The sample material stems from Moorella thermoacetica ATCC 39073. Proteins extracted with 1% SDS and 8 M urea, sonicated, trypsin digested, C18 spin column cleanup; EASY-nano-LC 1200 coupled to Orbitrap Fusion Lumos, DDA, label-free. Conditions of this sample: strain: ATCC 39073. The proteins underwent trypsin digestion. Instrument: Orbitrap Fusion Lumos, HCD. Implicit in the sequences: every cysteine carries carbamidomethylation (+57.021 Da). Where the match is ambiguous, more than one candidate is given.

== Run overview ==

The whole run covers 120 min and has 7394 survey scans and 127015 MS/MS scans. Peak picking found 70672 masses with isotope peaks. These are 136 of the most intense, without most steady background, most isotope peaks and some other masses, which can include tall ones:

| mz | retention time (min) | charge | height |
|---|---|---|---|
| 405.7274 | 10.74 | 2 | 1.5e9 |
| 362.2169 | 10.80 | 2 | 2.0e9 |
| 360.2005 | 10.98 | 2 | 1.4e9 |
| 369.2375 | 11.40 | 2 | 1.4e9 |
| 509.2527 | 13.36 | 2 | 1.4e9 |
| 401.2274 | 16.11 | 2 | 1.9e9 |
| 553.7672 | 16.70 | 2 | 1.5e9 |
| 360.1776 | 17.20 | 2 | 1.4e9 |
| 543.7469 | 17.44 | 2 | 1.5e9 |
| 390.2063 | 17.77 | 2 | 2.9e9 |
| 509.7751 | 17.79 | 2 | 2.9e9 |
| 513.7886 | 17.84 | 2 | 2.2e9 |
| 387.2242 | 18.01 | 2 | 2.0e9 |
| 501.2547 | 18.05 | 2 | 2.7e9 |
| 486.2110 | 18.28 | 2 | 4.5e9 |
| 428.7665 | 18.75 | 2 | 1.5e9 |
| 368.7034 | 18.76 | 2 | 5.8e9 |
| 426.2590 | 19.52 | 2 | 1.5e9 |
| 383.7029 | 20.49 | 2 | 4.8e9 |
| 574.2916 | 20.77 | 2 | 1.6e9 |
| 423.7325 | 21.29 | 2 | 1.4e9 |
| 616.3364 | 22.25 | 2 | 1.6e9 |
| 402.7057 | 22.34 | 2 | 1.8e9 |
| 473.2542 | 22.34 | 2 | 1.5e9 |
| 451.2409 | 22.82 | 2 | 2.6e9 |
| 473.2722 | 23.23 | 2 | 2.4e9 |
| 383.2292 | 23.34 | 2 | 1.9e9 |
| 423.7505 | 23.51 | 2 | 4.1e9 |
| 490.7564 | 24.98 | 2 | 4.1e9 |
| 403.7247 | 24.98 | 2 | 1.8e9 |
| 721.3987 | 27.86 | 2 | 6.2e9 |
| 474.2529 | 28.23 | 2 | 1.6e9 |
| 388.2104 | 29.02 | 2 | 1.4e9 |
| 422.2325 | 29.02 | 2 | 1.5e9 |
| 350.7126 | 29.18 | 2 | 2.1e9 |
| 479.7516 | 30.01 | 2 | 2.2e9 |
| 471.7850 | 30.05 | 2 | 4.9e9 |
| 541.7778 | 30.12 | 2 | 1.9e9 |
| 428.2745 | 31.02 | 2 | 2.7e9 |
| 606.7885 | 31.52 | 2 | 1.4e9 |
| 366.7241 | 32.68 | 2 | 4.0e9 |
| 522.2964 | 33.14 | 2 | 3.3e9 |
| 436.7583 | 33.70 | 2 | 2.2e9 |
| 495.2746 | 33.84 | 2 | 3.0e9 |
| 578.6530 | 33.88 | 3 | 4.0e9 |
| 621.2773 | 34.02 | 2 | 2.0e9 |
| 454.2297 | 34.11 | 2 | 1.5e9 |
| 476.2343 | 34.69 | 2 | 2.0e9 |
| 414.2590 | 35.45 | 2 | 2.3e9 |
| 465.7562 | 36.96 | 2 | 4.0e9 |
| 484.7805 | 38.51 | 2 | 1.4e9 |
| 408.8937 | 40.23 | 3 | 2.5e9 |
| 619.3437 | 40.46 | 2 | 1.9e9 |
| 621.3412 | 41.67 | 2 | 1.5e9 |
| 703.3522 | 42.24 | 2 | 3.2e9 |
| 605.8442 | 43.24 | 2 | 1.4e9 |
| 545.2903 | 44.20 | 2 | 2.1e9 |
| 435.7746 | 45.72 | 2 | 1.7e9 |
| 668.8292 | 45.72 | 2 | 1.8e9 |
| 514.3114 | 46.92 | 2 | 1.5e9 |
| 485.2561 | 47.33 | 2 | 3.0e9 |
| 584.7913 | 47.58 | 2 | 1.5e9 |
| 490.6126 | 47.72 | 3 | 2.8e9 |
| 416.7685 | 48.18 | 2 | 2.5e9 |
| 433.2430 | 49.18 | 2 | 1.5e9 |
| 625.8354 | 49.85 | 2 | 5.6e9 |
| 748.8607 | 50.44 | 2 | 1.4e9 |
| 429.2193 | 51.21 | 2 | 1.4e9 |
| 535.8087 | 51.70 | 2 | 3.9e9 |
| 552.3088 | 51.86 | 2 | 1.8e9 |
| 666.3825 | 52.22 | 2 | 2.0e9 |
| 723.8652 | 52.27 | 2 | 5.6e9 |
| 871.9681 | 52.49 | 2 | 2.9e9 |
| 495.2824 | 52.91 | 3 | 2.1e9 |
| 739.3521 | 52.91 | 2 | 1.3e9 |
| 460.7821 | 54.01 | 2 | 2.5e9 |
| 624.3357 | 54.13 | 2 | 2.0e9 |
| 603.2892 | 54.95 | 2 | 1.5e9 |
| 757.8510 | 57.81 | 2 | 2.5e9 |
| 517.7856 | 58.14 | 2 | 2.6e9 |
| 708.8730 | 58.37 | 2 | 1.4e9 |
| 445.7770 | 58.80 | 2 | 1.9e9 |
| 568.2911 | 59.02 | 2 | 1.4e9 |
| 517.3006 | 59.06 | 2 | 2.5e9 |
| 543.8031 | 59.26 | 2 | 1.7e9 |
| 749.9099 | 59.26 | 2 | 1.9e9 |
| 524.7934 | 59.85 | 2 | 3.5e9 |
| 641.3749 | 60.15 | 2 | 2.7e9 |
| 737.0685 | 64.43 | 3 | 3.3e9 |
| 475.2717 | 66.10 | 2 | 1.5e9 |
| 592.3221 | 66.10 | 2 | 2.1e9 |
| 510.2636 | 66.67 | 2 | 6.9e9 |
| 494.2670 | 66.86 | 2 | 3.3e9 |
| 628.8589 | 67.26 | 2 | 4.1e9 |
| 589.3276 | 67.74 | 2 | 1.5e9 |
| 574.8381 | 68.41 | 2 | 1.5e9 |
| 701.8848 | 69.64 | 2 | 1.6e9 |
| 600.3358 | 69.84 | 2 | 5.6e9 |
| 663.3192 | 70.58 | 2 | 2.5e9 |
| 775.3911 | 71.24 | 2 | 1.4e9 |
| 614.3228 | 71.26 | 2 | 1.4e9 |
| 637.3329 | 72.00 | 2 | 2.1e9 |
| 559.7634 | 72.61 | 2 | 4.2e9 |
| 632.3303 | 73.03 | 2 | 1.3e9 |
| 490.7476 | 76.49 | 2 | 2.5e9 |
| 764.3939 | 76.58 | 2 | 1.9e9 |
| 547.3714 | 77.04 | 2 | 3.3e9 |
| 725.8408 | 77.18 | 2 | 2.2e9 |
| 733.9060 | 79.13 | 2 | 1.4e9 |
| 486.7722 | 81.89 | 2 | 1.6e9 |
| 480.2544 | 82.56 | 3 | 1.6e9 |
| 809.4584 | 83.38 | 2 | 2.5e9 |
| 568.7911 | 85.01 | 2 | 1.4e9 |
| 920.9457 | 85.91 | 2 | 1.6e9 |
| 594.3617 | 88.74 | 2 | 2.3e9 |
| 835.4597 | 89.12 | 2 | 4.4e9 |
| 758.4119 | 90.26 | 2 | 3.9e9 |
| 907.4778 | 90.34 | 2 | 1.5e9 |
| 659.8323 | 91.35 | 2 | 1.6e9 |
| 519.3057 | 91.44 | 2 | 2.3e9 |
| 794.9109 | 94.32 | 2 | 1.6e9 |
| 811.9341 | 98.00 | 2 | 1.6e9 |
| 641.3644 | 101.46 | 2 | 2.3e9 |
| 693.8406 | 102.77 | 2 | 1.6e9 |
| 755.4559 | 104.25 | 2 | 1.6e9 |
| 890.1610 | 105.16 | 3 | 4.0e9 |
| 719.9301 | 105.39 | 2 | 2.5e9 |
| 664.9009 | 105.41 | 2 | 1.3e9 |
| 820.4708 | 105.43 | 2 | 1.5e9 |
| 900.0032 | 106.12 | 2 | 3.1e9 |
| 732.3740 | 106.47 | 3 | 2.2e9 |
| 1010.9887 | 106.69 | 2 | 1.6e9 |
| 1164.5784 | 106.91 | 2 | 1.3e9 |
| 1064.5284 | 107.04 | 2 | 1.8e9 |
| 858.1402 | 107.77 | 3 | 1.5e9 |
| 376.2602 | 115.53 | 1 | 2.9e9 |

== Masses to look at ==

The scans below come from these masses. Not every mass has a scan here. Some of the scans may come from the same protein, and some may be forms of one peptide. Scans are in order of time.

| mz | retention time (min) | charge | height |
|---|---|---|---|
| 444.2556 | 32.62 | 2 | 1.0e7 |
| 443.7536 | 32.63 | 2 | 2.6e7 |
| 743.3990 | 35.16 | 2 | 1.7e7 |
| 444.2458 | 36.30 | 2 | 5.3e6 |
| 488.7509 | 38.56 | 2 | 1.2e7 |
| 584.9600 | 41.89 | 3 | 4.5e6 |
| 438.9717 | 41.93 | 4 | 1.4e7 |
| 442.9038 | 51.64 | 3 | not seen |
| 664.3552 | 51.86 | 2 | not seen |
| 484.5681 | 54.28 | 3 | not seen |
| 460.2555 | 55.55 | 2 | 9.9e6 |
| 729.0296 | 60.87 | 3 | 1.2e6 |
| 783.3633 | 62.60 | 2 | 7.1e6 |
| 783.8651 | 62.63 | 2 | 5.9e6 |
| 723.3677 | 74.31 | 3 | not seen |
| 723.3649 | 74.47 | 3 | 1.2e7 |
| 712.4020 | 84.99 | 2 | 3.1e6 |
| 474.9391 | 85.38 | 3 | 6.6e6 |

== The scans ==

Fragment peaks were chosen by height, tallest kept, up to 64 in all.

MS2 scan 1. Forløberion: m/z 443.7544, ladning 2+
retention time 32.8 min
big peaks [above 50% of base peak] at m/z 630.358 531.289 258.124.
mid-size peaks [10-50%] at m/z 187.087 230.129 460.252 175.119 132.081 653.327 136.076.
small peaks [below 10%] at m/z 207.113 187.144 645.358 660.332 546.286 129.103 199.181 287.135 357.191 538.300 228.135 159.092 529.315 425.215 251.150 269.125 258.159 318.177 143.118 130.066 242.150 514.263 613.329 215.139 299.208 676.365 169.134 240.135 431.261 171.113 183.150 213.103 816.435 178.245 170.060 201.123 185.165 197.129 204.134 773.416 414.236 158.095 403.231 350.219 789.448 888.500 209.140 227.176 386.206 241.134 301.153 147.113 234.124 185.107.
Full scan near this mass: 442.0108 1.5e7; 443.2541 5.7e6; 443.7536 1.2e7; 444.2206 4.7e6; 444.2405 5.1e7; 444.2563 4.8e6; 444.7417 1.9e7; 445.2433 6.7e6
Assignments:
147.113 → y_1 +K
204.134 → y_2 +G
318.177 → y_3 +N
431.261 → y_4 +I
546.286 → y_5 +D
645.358 → y_6 +V
242.150 → b_3 +AGL
129.103 → y_1-18
301.153 → y_3-17
414.236 → y_4-17
Top hit: AGLVDINGK
Chance of being right: 90%
Probably mixed in: AWVAGVER [z=2] - y_1 175.119, b_2 258.124, b_3 357.191, y_3 403.231, y_4 460.252, y_5 531.289, y_6 630.358, y_7 816.435

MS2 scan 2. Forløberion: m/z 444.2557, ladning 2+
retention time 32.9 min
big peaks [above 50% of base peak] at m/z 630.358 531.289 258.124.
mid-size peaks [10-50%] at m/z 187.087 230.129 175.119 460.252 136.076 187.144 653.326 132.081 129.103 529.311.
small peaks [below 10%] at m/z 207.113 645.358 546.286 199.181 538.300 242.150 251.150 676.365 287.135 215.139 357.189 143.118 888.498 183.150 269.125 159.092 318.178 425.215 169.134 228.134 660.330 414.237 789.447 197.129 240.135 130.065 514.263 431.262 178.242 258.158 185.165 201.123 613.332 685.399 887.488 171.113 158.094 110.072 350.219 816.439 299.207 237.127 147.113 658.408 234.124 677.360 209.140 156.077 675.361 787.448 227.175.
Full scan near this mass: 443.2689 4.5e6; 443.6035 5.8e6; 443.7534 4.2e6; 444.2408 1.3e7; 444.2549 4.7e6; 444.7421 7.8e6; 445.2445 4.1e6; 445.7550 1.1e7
Assignments:
147.113 → y_1 +K
318.178 → y_3 +NG
431.262 → y_4 +I
546.286 → y_5 +D
645.358 → y_6 +V
242.150 → b_3 +AGL
129.103 → y_1-18
414.237 → y_4-17
Top hit: AGLVDINGK at M+1
Chance of being right: 85%

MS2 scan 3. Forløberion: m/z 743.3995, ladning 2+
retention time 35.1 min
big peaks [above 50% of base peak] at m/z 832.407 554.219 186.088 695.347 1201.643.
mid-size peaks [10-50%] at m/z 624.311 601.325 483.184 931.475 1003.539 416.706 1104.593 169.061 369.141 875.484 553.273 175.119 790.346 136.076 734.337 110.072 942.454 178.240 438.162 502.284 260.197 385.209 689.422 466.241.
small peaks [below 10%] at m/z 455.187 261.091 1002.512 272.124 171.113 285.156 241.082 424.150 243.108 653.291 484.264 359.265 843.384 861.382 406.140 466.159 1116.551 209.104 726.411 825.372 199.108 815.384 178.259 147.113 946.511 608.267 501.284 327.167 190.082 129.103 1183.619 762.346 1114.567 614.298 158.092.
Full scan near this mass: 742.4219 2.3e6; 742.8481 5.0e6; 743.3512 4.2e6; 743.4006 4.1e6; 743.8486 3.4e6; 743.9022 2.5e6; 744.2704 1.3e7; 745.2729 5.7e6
Assignments:
147.113 → y_1 +K
260.197 → y_2 +L
359.265 → y_3 +V
689.422 → y_7
875.484 → y_9 +GE
946.511 → y_10 +A
1003.539 → y_11 +G
1104.593 → y_12 +T
1201.643 → y_13 +P
601.325 → y_13^2+
186.088 → b_2 +GQ
285.156 → b_3 +V
129.103 → y_1-18
1183.619 → y_13-18
169.061 → b_2-17
158.092 → a_2
327.167 → internal PTGA
Top hit: GQVPTGAGEGTTAVLK
Chance of being right: 99%

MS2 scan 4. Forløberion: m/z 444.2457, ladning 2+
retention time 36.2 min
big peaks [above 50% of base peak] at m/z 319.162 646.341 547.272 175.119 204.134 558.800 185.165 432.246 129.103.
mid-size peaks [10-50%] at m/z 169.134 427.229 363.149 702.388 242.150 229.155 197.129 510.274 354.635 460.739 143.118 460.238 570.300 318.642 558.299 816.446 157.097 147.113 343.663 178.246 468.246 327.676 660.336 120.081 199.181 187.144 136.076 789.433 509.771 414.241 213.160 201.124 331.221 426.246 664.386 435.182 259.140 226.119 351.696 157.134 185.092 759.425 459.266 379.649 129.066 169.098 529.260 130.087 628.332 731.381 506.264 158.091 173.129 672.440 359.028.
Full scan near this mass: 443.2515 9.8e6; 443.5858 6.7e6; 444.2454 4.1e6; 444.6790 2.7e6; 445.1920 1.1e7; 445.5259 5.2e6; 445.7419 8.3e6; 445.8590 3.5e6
Relative to scan 1, the neutral mass is about 0.98 Da heavier. Recurring here: that scan's b_3, y_1 and y_2. Moved by the same mass: that scan's y_3 to 319.162, y_4 to 432.246, y_5 to 547.272, y_6 to 646.341.
Assignments:
147.113 → y_1 +K
204.134 → y_2 +G
319.162 → y_3 +N[Deamidated]
432.246 → y_4 +I
547.272 → y_5 +D
646.341 → y_6 +V
759.425 → y_7 +L
816.446 → y_8 +G
129.066 → b_2 +AG
242.150 → b_3 +L
129.103 → y_1-18
130.087 → y_1-17
529.260 → y_5-18
628.332 → y_6-18
Top hit: AGLVDIN[Deamidated]GK
Chance of being right: 99%

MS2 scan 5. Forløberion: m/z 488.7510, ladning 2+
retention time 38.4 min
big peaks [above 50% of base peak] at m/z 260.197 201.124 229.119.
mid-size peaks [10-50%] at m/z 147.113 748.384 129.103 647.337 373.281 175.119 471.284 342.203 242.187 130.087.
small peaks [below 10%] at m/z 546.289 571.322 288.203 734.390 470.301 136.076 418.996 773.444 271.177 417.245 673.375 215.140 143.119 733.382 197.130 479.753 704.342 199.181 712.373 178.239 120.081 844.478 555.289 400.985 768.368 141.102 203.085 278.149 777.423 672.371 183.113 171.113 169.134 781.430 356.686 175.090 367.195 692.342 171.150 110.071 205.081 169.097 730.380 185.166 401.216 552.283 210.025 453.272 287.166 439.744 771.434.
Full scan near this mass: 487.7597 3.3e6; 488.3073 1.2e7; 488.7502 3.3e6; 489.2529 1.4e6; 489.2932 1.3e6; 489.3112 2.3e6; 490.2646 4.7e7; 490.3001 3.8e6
Assignments:
175.119 → y_1 +R
288.203 → y_2 +L
417.245 → y_3 +E
546.289 → y_4 +E
647.337 → y_5 +T
748.384 → y_6 +T
229.119 → b_2 +DL
271.177 → y_2-17
730.380 → y_6-18
201.124 → a_2
197.130 → internal LT-18
215.140 → internal LT
Top hit: DLTTEELR
Chance of being right: 99%

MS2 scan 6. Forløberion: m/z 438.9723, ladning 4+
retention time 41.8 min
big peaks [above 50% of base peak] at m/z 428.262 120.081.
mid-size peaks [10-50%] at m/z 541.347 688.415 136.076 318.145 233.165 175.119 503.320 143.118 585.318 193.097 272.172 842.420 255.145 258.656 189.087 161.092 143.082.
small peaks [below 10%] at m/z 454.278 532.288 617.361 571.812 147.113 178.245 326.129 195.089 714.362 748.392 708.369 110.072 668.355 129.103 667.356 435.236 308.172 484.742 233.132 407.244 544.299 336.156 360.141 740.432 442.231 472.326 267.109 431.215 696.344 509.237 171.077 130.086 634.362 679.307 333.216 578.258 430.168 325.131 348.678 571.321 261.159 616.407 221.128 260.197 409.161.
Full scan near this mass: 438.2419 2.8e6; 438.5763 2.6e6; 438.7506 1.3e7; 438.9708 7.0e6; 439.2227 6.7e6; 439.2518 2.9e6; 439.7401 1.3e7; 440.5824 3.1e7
Assignments:
147.113 → y_1 +K
260.197 → y_2 +I
454.278 → y_4 +GH
585.318 → y_5 +M
714.362 → y_6 +E
842.420 → y_8 +GA
431.215 → b_4
544.299 → b_5 +L
748.392 → b_7 +FG
484.742 → b_9^2+ +YG
129.103 → y_1-18
130.086 → y_1-17
696.344 → y_6-18
348.678 → y_6-18^2+
308.172 → internal HGL
326.129 → internal MGH
110.072 → immonium H
120.081 → immonium F
136.076 → immonium Y
Top hit: VHHGLFGYGAEMGHIK
Chance of being right: 99%

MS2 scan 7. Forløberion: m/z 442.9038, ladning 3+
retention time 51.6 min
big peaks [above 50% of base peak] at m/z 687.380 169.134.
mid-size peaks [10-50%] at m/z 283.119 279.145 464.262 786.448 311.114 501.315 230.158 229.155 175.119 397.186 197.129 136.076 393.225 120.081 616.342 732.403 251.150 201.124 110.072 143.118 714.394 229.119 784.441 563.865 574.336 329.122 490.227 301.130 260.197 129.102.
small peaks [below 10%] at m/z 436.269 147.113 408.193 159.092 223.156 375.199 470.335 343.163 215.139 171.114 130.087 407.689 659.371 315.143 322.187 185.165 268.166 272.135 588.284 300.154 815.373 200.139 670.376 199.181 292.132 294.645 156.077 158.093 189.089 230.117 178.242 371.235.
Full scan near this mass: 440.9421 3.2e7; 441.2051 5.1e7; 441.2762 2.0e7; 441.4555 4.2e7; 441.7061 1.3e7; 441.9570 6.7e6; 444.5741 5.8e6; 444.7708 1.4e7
Assignments:
147.113 → y_1 +K
260.197 → y_2 +L
574.336 → y_4 +WQ
732.403 → y_6 +GT
251.150 → b_2 +HL
322.187 → b_3 +A
393.225 → b_4 +A
464.262 → b_5 +A
129.102 → y_1-18
130.087 → y_1-17
714.394 → y_6-18
223.156 → a_2
436.269 → a_5
110.072 → immonium H
159.092 → immonium W
Top hit: HLAAAMGTWQLK
Chance of being right: 99%

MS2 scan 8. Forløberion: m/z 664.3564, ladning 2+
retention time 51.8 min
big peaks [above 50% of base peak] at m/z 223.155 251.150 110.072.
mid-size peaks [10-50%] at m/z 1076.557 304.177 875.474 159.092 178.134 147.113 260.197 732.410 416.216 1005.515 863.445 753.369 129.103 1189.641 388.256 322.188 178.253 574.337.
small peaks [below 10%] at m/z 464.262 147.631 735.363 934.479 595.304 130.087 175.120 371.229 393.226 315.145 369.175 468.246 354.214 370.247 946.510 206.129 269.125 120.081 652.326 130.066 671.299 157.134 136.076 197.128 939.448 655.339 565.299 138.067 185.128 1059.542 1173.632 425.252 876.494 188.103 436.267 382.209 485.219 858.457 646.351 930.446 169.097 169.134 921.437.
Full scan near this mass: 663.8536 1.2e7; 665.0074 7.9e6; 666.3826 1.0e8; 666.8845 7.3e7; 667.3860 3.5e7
Assignments:
147.113 → y_1 +K
260.197 → y_2 +L
388.256 → y_3 +Q
574.337 → y_4 +W
732.410 → y_6 +GT
863.445 → y_7 +M
934.479 → y_8 +A
1005.515 → y_9 +A
1076.557 → y_10 +A
1189.641 → y_11 +L
251.150 → b_2 +HL
322.188 → b_3 +A
393.226 → b_4 +A
464.262 → b_5 +A
595.304 → b_6 +M
652.326 → b_7 +G
753.369 → b_8 +T
939.448 → b_9 +W
129.103 → y_1-18
130.087 → y_1-17
370.247 → y_3-18
371.229 → y_3-17
304.177 → b_3-18
735.363 → b_8-18
921.437 → b_9-18
223.155 → a_2
436.267 → a_5
655.339 → precursor-17^2+
157.134 → internal LA-28
185.128 → internal LA
315.145 → internal WQ
110.072 → immonium H
159.092 → immonium W
Top hit: HLAAAMGTWQLK at M+1
Chance of being right: 99%

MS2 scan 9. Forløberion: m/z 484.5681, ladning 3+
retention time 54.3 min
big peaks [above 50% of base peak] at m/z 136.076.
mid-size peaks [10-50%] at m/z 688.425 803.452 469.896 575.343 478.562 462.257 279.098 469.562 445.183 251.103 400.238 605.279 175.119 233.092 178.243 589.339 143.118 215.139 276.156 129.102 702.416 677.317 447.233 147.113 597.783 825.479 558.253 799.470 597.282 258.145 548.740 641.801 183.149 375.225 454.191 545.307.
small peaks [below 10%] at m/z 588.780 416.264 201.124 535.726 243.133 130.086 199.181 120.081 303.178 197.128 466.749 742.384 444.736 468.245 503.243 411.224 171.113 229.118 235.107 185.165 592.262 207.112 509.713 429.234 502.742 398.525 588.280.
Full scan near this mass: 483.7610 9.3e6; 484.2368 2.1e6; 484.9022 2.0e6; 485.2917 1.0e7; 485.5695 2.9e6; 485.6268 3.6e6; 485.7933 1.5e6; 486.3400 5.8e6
Assignments:
175.119 → y_1 +R
303.178 → y_3 +AG
416.264 → y_4 +L
545.307 → y_5 +E
548.740 → y_12^2+
605.279 → y_13^2+ +L
243.133 → b_2 +EI
215.139 → a_2
478.562 → precursor-18^3+
Top hit: EILAAAAGGDELAGR and a potassium ion in place of a proton (+37.956 Da), position not fixed by the fragments
Chance of being right: 40%

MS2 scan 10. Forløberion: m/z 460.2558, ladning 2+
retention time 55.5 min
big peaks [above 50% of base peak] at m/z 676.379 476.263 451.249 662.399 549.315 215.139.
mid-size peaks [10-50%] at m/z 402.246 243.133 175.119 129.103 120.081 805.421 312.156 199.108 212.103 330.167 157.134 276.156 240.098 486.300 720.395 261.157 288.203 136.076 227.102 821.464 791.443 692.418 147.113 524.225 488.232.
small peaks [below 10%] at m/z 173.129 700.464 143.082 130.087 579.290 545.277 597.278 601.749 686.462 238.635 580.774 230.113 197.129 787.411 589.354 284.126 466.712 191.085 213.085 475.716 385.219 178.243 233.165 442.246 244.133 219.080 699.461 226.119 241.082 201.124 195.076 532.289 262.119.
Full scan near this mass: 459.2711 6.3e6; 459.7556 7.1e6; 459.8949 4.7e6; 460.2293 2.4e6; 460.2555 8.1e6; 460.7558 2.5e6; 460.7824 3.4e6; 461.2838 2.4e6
Assignments:
175.119 → y_1 +R
288.203 → y_2 +L
402.246 → y_3 +N
549.315 → y_4 +F
662.399 → y_5 +L
791.443 → y_6 +E
385.219 → y_3-17
532.289 → y_4-17
240.098 → b_2-18
241.082 → b_2-17
230.113 → a_2
451.249 → precursor-18^2+
120.081 → immonium F
Top hit: QELFNLR
Chance of being right: 99%

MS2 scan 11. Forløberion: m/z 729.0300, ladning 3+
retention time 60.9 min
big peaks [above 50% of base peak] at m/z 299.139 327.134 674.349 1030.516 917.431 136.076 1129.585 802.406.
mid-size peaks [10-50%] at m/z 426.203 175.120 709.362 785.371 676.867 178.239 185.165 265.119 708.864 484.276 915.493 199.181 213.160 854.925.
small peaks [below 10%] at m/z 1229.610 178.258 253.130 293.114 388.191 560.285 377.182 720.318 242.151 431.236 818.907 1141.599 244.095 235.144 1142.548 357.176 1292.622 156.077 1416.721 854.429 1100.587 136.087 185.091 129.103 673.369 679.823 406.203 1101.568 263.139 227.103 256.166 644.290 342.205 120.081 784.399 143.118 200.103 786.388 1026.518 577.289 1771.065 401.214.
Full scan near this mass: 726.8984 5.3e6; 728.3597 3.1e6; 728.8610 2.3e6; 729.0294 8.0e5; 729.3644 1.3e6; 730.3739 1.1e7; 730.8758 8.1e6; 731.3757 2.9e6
Assignments:
1416.721 → y_13
708.864 → y_13^2+
818.907 → y_15^2+ +GY
854.429 → y_16^2+ +A
293.114 → b_2 +EY
406.203 → b_3 +L
129.103 → y_1-18
676.867 → y_13-64^2+
388.191 → b_3-18
265.119 → a_2
136.076 → immonium Y
709.362 → y_13^2+ isotope
854.925 → y_16^2+ isotope
Top hit: EYLAAGYPSM[Oxidation]LSDRPELGAK at M+1
Chance of being right: 60%

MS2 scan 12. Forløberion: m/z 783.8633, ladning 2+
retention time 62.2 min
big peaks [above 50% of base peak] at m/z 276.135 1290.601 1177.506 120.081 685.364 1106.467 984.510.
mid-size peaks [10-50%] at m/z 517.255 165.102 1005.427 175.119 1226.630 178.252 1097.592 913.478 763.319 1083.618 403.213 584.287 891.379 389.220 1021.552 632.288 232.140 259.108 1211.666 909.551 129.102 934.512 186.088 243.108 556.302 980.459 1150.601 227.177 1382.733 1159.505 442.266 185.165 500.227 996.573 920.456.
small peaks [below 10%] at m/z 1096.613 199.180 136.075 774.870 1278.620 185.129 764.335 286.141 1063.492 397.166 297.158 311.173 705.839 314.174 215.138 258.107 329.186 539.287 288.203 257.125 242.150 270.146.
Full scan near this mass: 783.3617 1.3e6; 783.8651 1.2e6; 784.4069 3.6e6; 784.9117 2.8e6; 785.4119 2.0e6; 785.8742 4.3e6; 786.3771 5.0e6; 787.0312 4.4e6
Assignments:
175.119 → y_1 +R
403.213 → y_3 +PM
517.255 → y_4 +N
632.288 → y_5 +D
763.319 → y_6 +M
891.379 → y_7 +Q
1005.427 → y_8 +N
1106.467 → y_9 +T
1177.506 → y_10 +A
1290.601 → y_11 +L
276.135 → b_2 +FQ
389.220 → b_3 +L
500.227 → y_4-17
1159.505 → y_10-18
259.108 → b_2-17
185.129 → internal LA
242.150 → internal QL
243.108 → internal NQ
120.081 → immonium F
Top hit: FQLATNQMDNPMR at M+1
Chance of being right: 99%

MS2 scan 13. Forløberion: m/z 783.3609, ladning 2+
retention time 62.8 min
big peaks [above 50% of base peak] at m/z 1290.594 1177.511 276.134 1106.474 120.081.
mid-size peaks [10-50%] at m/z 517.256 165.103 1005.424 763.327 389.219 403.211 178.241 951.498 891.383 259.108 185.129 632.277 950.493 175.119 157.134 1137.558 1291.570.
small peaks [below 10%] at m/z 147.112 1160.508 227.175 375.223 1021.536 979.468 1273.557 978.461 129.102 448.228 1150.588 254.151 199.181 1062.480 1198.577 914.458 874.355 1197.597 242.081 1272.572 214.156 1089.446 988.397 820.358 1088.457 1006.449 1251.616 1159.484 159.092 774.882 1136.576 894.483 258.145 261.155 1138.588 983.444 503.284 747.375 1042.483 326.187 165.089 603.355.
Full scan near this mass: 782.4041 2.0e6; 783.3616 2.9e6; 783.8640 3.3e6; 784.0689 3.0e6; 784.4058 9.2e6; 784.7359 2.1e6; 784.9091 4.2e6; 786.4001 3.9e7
Assignments:
175.119 → y_1 +R
403.211 → y_3 +PM
517.256 → y_4 +N
632.277 → y_5 +D
763.327 → y_6 +M
891.383 → y_7 +Q
1005.424 → y_8 +N
1106.474 → y_9 +T
1177.511 → y_10 +A
1290.594 → y_11 +L
276.134 → b_2 +FQ
389.219 → b_3 +L
874.355 → y_7-17
988.397 → y_8-17
1088.457 → y_9-18
1089.446 → y_9-17
1273.557 → y_11-17
259.108 → b_2-17
157.134 → internal LA-28
185.129 → internal LA
120.081 → immonium F
Top hit: FQLATNQMDNPMR
Chance of being right: 99%

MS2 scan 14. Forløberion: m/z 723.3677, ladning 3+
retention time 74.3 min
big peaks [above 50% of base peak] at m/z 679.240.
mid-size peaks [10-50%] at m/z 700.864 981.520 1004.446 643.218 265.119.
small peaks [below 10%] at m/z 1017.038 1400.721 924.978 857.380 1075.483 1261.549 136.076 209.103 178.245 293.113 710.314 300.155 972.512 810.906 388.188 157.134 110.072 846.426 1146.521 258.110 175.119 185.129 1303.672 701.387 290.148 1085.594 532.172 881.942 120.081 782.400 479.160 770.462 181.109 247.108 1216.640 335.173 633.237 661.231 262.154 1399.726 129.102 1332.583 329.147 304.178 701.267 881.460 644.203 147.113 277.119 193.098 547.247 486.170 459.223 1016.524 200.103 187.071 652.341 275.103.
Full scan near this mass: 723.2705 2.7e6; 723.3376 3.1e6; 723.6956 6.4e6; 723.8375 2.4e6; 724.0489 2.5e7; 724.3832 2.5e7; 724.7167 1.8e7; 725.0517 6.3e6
Assignments:
147.113 → y_1 +K
972.512 → y_9
1085.594 → y_10 +L
1216.640 → y_11 +M
1303.672 → y_12 +S
652.341 → y_12^2+
1400.721 → y_13 +P
700.864 → y_13^2+
782.400 → y_14^2+ +Y
810.906 → y_15^2+ +G
846.426 → y_16^2+ +A
881.942 → y_17^2+ +A
293.113 → b_2 +EY
129.102 → y_1-18
275.103 → b_2-18
388.188 → b_3-18
459.223 → b_4-18
265.119 → a_2
200.103 → internal AAG
136.076 → immonium Y
Top hit: EYLAAGYPSMLSDRPELGAK
Chance of being right: 90%
Probably mixed in: LADAAFFYQEDR [z=2] - y_1 175.119, b_2 185.129, y_2 290.148, b_3 300.155, y_4 547.247, y_5 710.314, y_6 857.380, y_7 1004.446, y_8 1075.483, y_9 1146.521, y_10 1261.549, y_11 1332.583

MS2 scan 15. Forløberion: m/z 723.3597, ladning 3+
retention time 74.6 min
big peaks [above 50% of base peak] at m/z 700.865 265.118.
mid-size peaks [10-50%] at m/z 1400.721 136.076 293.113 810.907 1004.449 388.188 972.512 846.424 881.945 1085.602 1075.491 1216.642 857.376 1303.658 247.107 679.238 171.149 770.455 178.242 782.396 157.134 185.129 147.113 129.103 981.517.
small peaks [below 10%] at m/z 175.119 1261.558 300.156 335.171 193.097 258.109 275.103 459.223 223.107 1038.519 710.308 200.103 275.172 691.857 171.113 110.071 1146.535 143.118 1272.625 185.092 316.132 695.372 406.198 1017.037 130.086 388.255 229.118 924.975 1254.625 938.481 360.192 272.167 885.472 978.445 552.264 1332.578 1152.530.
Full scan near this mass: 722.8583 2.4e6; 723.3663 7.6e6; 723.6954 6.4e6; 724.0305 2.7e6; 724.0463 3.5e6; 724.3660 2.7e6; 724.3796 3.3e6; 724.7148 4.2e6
The same precursor as scan 14 and at about the same time. Recurring here: that scan's y_11, y_12, y_13, y_13^2+, y_14^2+, y_15^2+, y_16^2+ and y_17^2+.
Assignments:
147.113 → y_1 +K
275.172 → y_3 +GA
388.255 → y_4 +L
770.455 → y_7 +RPE
885.472 → y_8 +D
972.512 → y_9 +S
1085.602 → y_10 +L
1216.642 → y_11 +M
1303.658 → y_12 +S
1400.721 → y_13 +P
700.865 → y_13^2+
782.396 → y_14^2+ +Y
810.907 → y_15^2+ +G
846.424 → y_16^2+ +A
881.945 → y_17^2+ +A
938.481 → y_18^2+ +L
293.113 → b_2 +EY
406.198 → b_3 +L
129.103 → y_1-18
130.086 → y_1-17
691.857 → y_13-18^2+
275.103 → b_2-18
388.188 → b_3-18
459.223 → b_4-18
265.118 → a_2
143.118 → internal LG-28
171.113 → internal LG
185.092 → internal PS
200.103 → internal AAG
316.132 → internal PSM
136.076 → immonium Y
Top hit: EYLAAGYPSMLSDRPELGAK
Chance of being right: 99%
Probably mixed in: LADAAFFYQEDR [z=2] - y_1 175.119, b_2 185.129, b_3 300.156, y_5 710.308, y_6 857.376, y_7 1004.449, y_8 1075.491, y_10 1261.558

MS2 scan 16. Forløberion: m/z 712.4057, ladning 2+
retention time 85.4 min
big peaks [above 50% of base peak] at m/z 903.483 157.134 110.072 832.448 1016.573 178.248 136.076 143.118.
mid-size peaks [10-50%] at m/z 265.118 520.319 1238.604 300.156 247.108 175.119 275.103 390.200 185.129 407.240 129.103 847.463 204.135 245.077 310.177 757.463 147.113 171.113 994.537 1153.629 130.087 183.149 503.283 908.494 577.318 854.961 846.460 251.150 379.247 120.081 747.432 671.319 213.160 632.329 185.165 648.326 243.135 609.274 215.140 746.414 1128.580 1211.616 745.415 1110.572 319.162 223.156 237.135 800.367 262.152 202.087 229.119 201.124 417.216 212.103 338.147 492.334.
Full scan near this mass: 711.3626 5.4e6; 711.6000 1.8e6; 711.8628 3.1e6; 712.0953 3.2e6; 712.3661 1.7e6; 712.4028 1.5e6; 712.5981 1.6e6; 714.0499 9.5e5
Assignments:
175.119 → y_1 +R
832.448 → y_6
903.483 → y_7 +A
1016.573 → y_8 +L
1153.629 → y_9 +H
577.318 → y_9^2+
171.113 → b_2 +GL
407.240 → b_4 +VH
143.118 → a_2
379.247 → a_4
110.072 → immonium H
120.081 → immonium F
Top hit: GLVHLAPNLFWR at M+1
Chance of being right: 99%

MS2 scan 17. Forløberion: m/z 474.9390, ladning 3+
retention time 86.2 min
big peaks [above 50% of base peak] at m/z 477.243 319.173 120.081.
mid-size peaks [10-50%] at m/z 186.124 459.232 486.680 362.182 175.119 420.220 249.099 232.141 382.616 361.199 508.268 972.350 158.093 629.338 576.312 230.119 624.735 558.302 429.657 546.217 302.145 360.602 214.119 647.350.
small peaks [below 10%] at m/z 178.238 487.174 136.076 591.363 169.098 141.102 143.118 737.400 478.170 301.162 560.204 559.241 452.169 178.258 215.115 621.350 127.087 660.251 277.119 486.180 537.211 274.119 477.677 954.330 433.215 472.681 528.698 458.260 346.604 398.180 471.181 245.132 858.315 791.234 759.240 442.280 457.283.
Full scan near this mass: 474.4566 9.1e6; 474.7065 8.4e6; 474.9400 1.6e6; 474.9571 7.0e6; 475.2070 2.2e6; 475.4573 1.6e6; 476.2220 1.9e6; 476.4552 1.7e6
Assignments:
175.119 → y_1 +R
361.199 → y_2 +W
508.268 → y_3 +F
621.350 → y_4 +L
591.363 → b_6
158.093 → y_1-17
143.118 → a_2
120.081 → immonium F
Top hit: GLVHLAPNLFWR
Chance of being right: 90%

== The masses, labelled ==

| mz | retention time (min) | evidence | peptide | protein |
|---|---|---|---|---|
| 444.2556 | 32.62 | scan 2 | AGLVDINGK at M+1 | Glucokinase (Q2RK90) |
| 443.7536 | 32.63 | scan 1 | AGLVDINGK | Glucokinase (Q2RK90) |
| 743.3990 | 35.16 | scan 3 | GQVPTGAGEGTTAVLK | Glucokinase (Q2RK90) |
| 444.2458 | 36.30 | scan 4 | AGLVDIN[Deamidated]GK | Glucokinase (Q2RK90) |
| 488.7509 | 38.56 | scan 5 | DLTTEELR | rpmC |
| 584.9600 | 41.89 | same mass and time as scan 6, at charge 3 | VHHGLFGYGAEMGHIK | Glucokinase (Q2RK90) |
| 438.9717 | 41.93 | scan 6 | VHHGLFGYGAEMGHIK | Glucokinase (Q2RK90) |
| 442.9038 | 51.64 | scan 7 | HLAAAMGTWQLK | Glucokinase (Q2RK90) |
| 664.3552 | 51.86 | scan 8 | HLAAAMGTWQLK at M+1 | Glucokinase (Q2RK90) |
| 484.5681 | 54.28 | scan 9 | EILAAAAGGDELAGR with a potassium ion in place of a proton (+37.956 Da) (unlocalised) (only a guess) | Glucokinase (Q2RK90), if the peptide is right |
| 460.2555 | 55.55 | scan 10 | QELFNLR | rpmC |
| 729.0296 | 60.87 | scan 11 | EYLAAGYPSM[Oxidation]LSDRPELGAK at M+1 (uncertain) | Glucokinase (Q2RK90), if the peptide is right |
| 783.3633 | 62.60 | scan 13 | FQLATNQMDNPMR | rpmC |
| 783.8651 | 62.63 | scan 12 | FQLATNQMDNPMR at M+1 | rpmC |
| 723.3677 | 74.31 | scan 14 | EYLAAGYPSMLSDRPELGAK | Glucokinase (Q2RK90) |
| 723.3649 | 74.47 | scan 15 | EYLAAGYPSMLSDRPELGAK | Glucokinase (Q2RK90) |
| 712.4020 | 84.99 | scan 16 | GLVHLAPNLFWR at M+1 | Glucokinase (Q2RK90) |
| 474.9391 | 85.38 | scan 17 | GLVHLAPNLFWR | Glucokinase (Q2RK90) |

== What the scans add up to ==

- Scans 1, 2, 3, 4, 6, 7, 8, 14, 15, 16 and 17: 6 peptides of Glucokinase (Moth_0832, Q2RK90). These scans cover residues 15-23, 28-43, 79-90, 150-165, 196-215 and 275-286 of its 315 residues. Scans 9 and 11 may belong here too.
- Scans 5, 10, 12 and 13: 3 peptides of Large ribosomal subunit protein uL29 (rpmC, Q2RFQ5). These scans cover residues 8-15 and 23-42 of its 67 residues.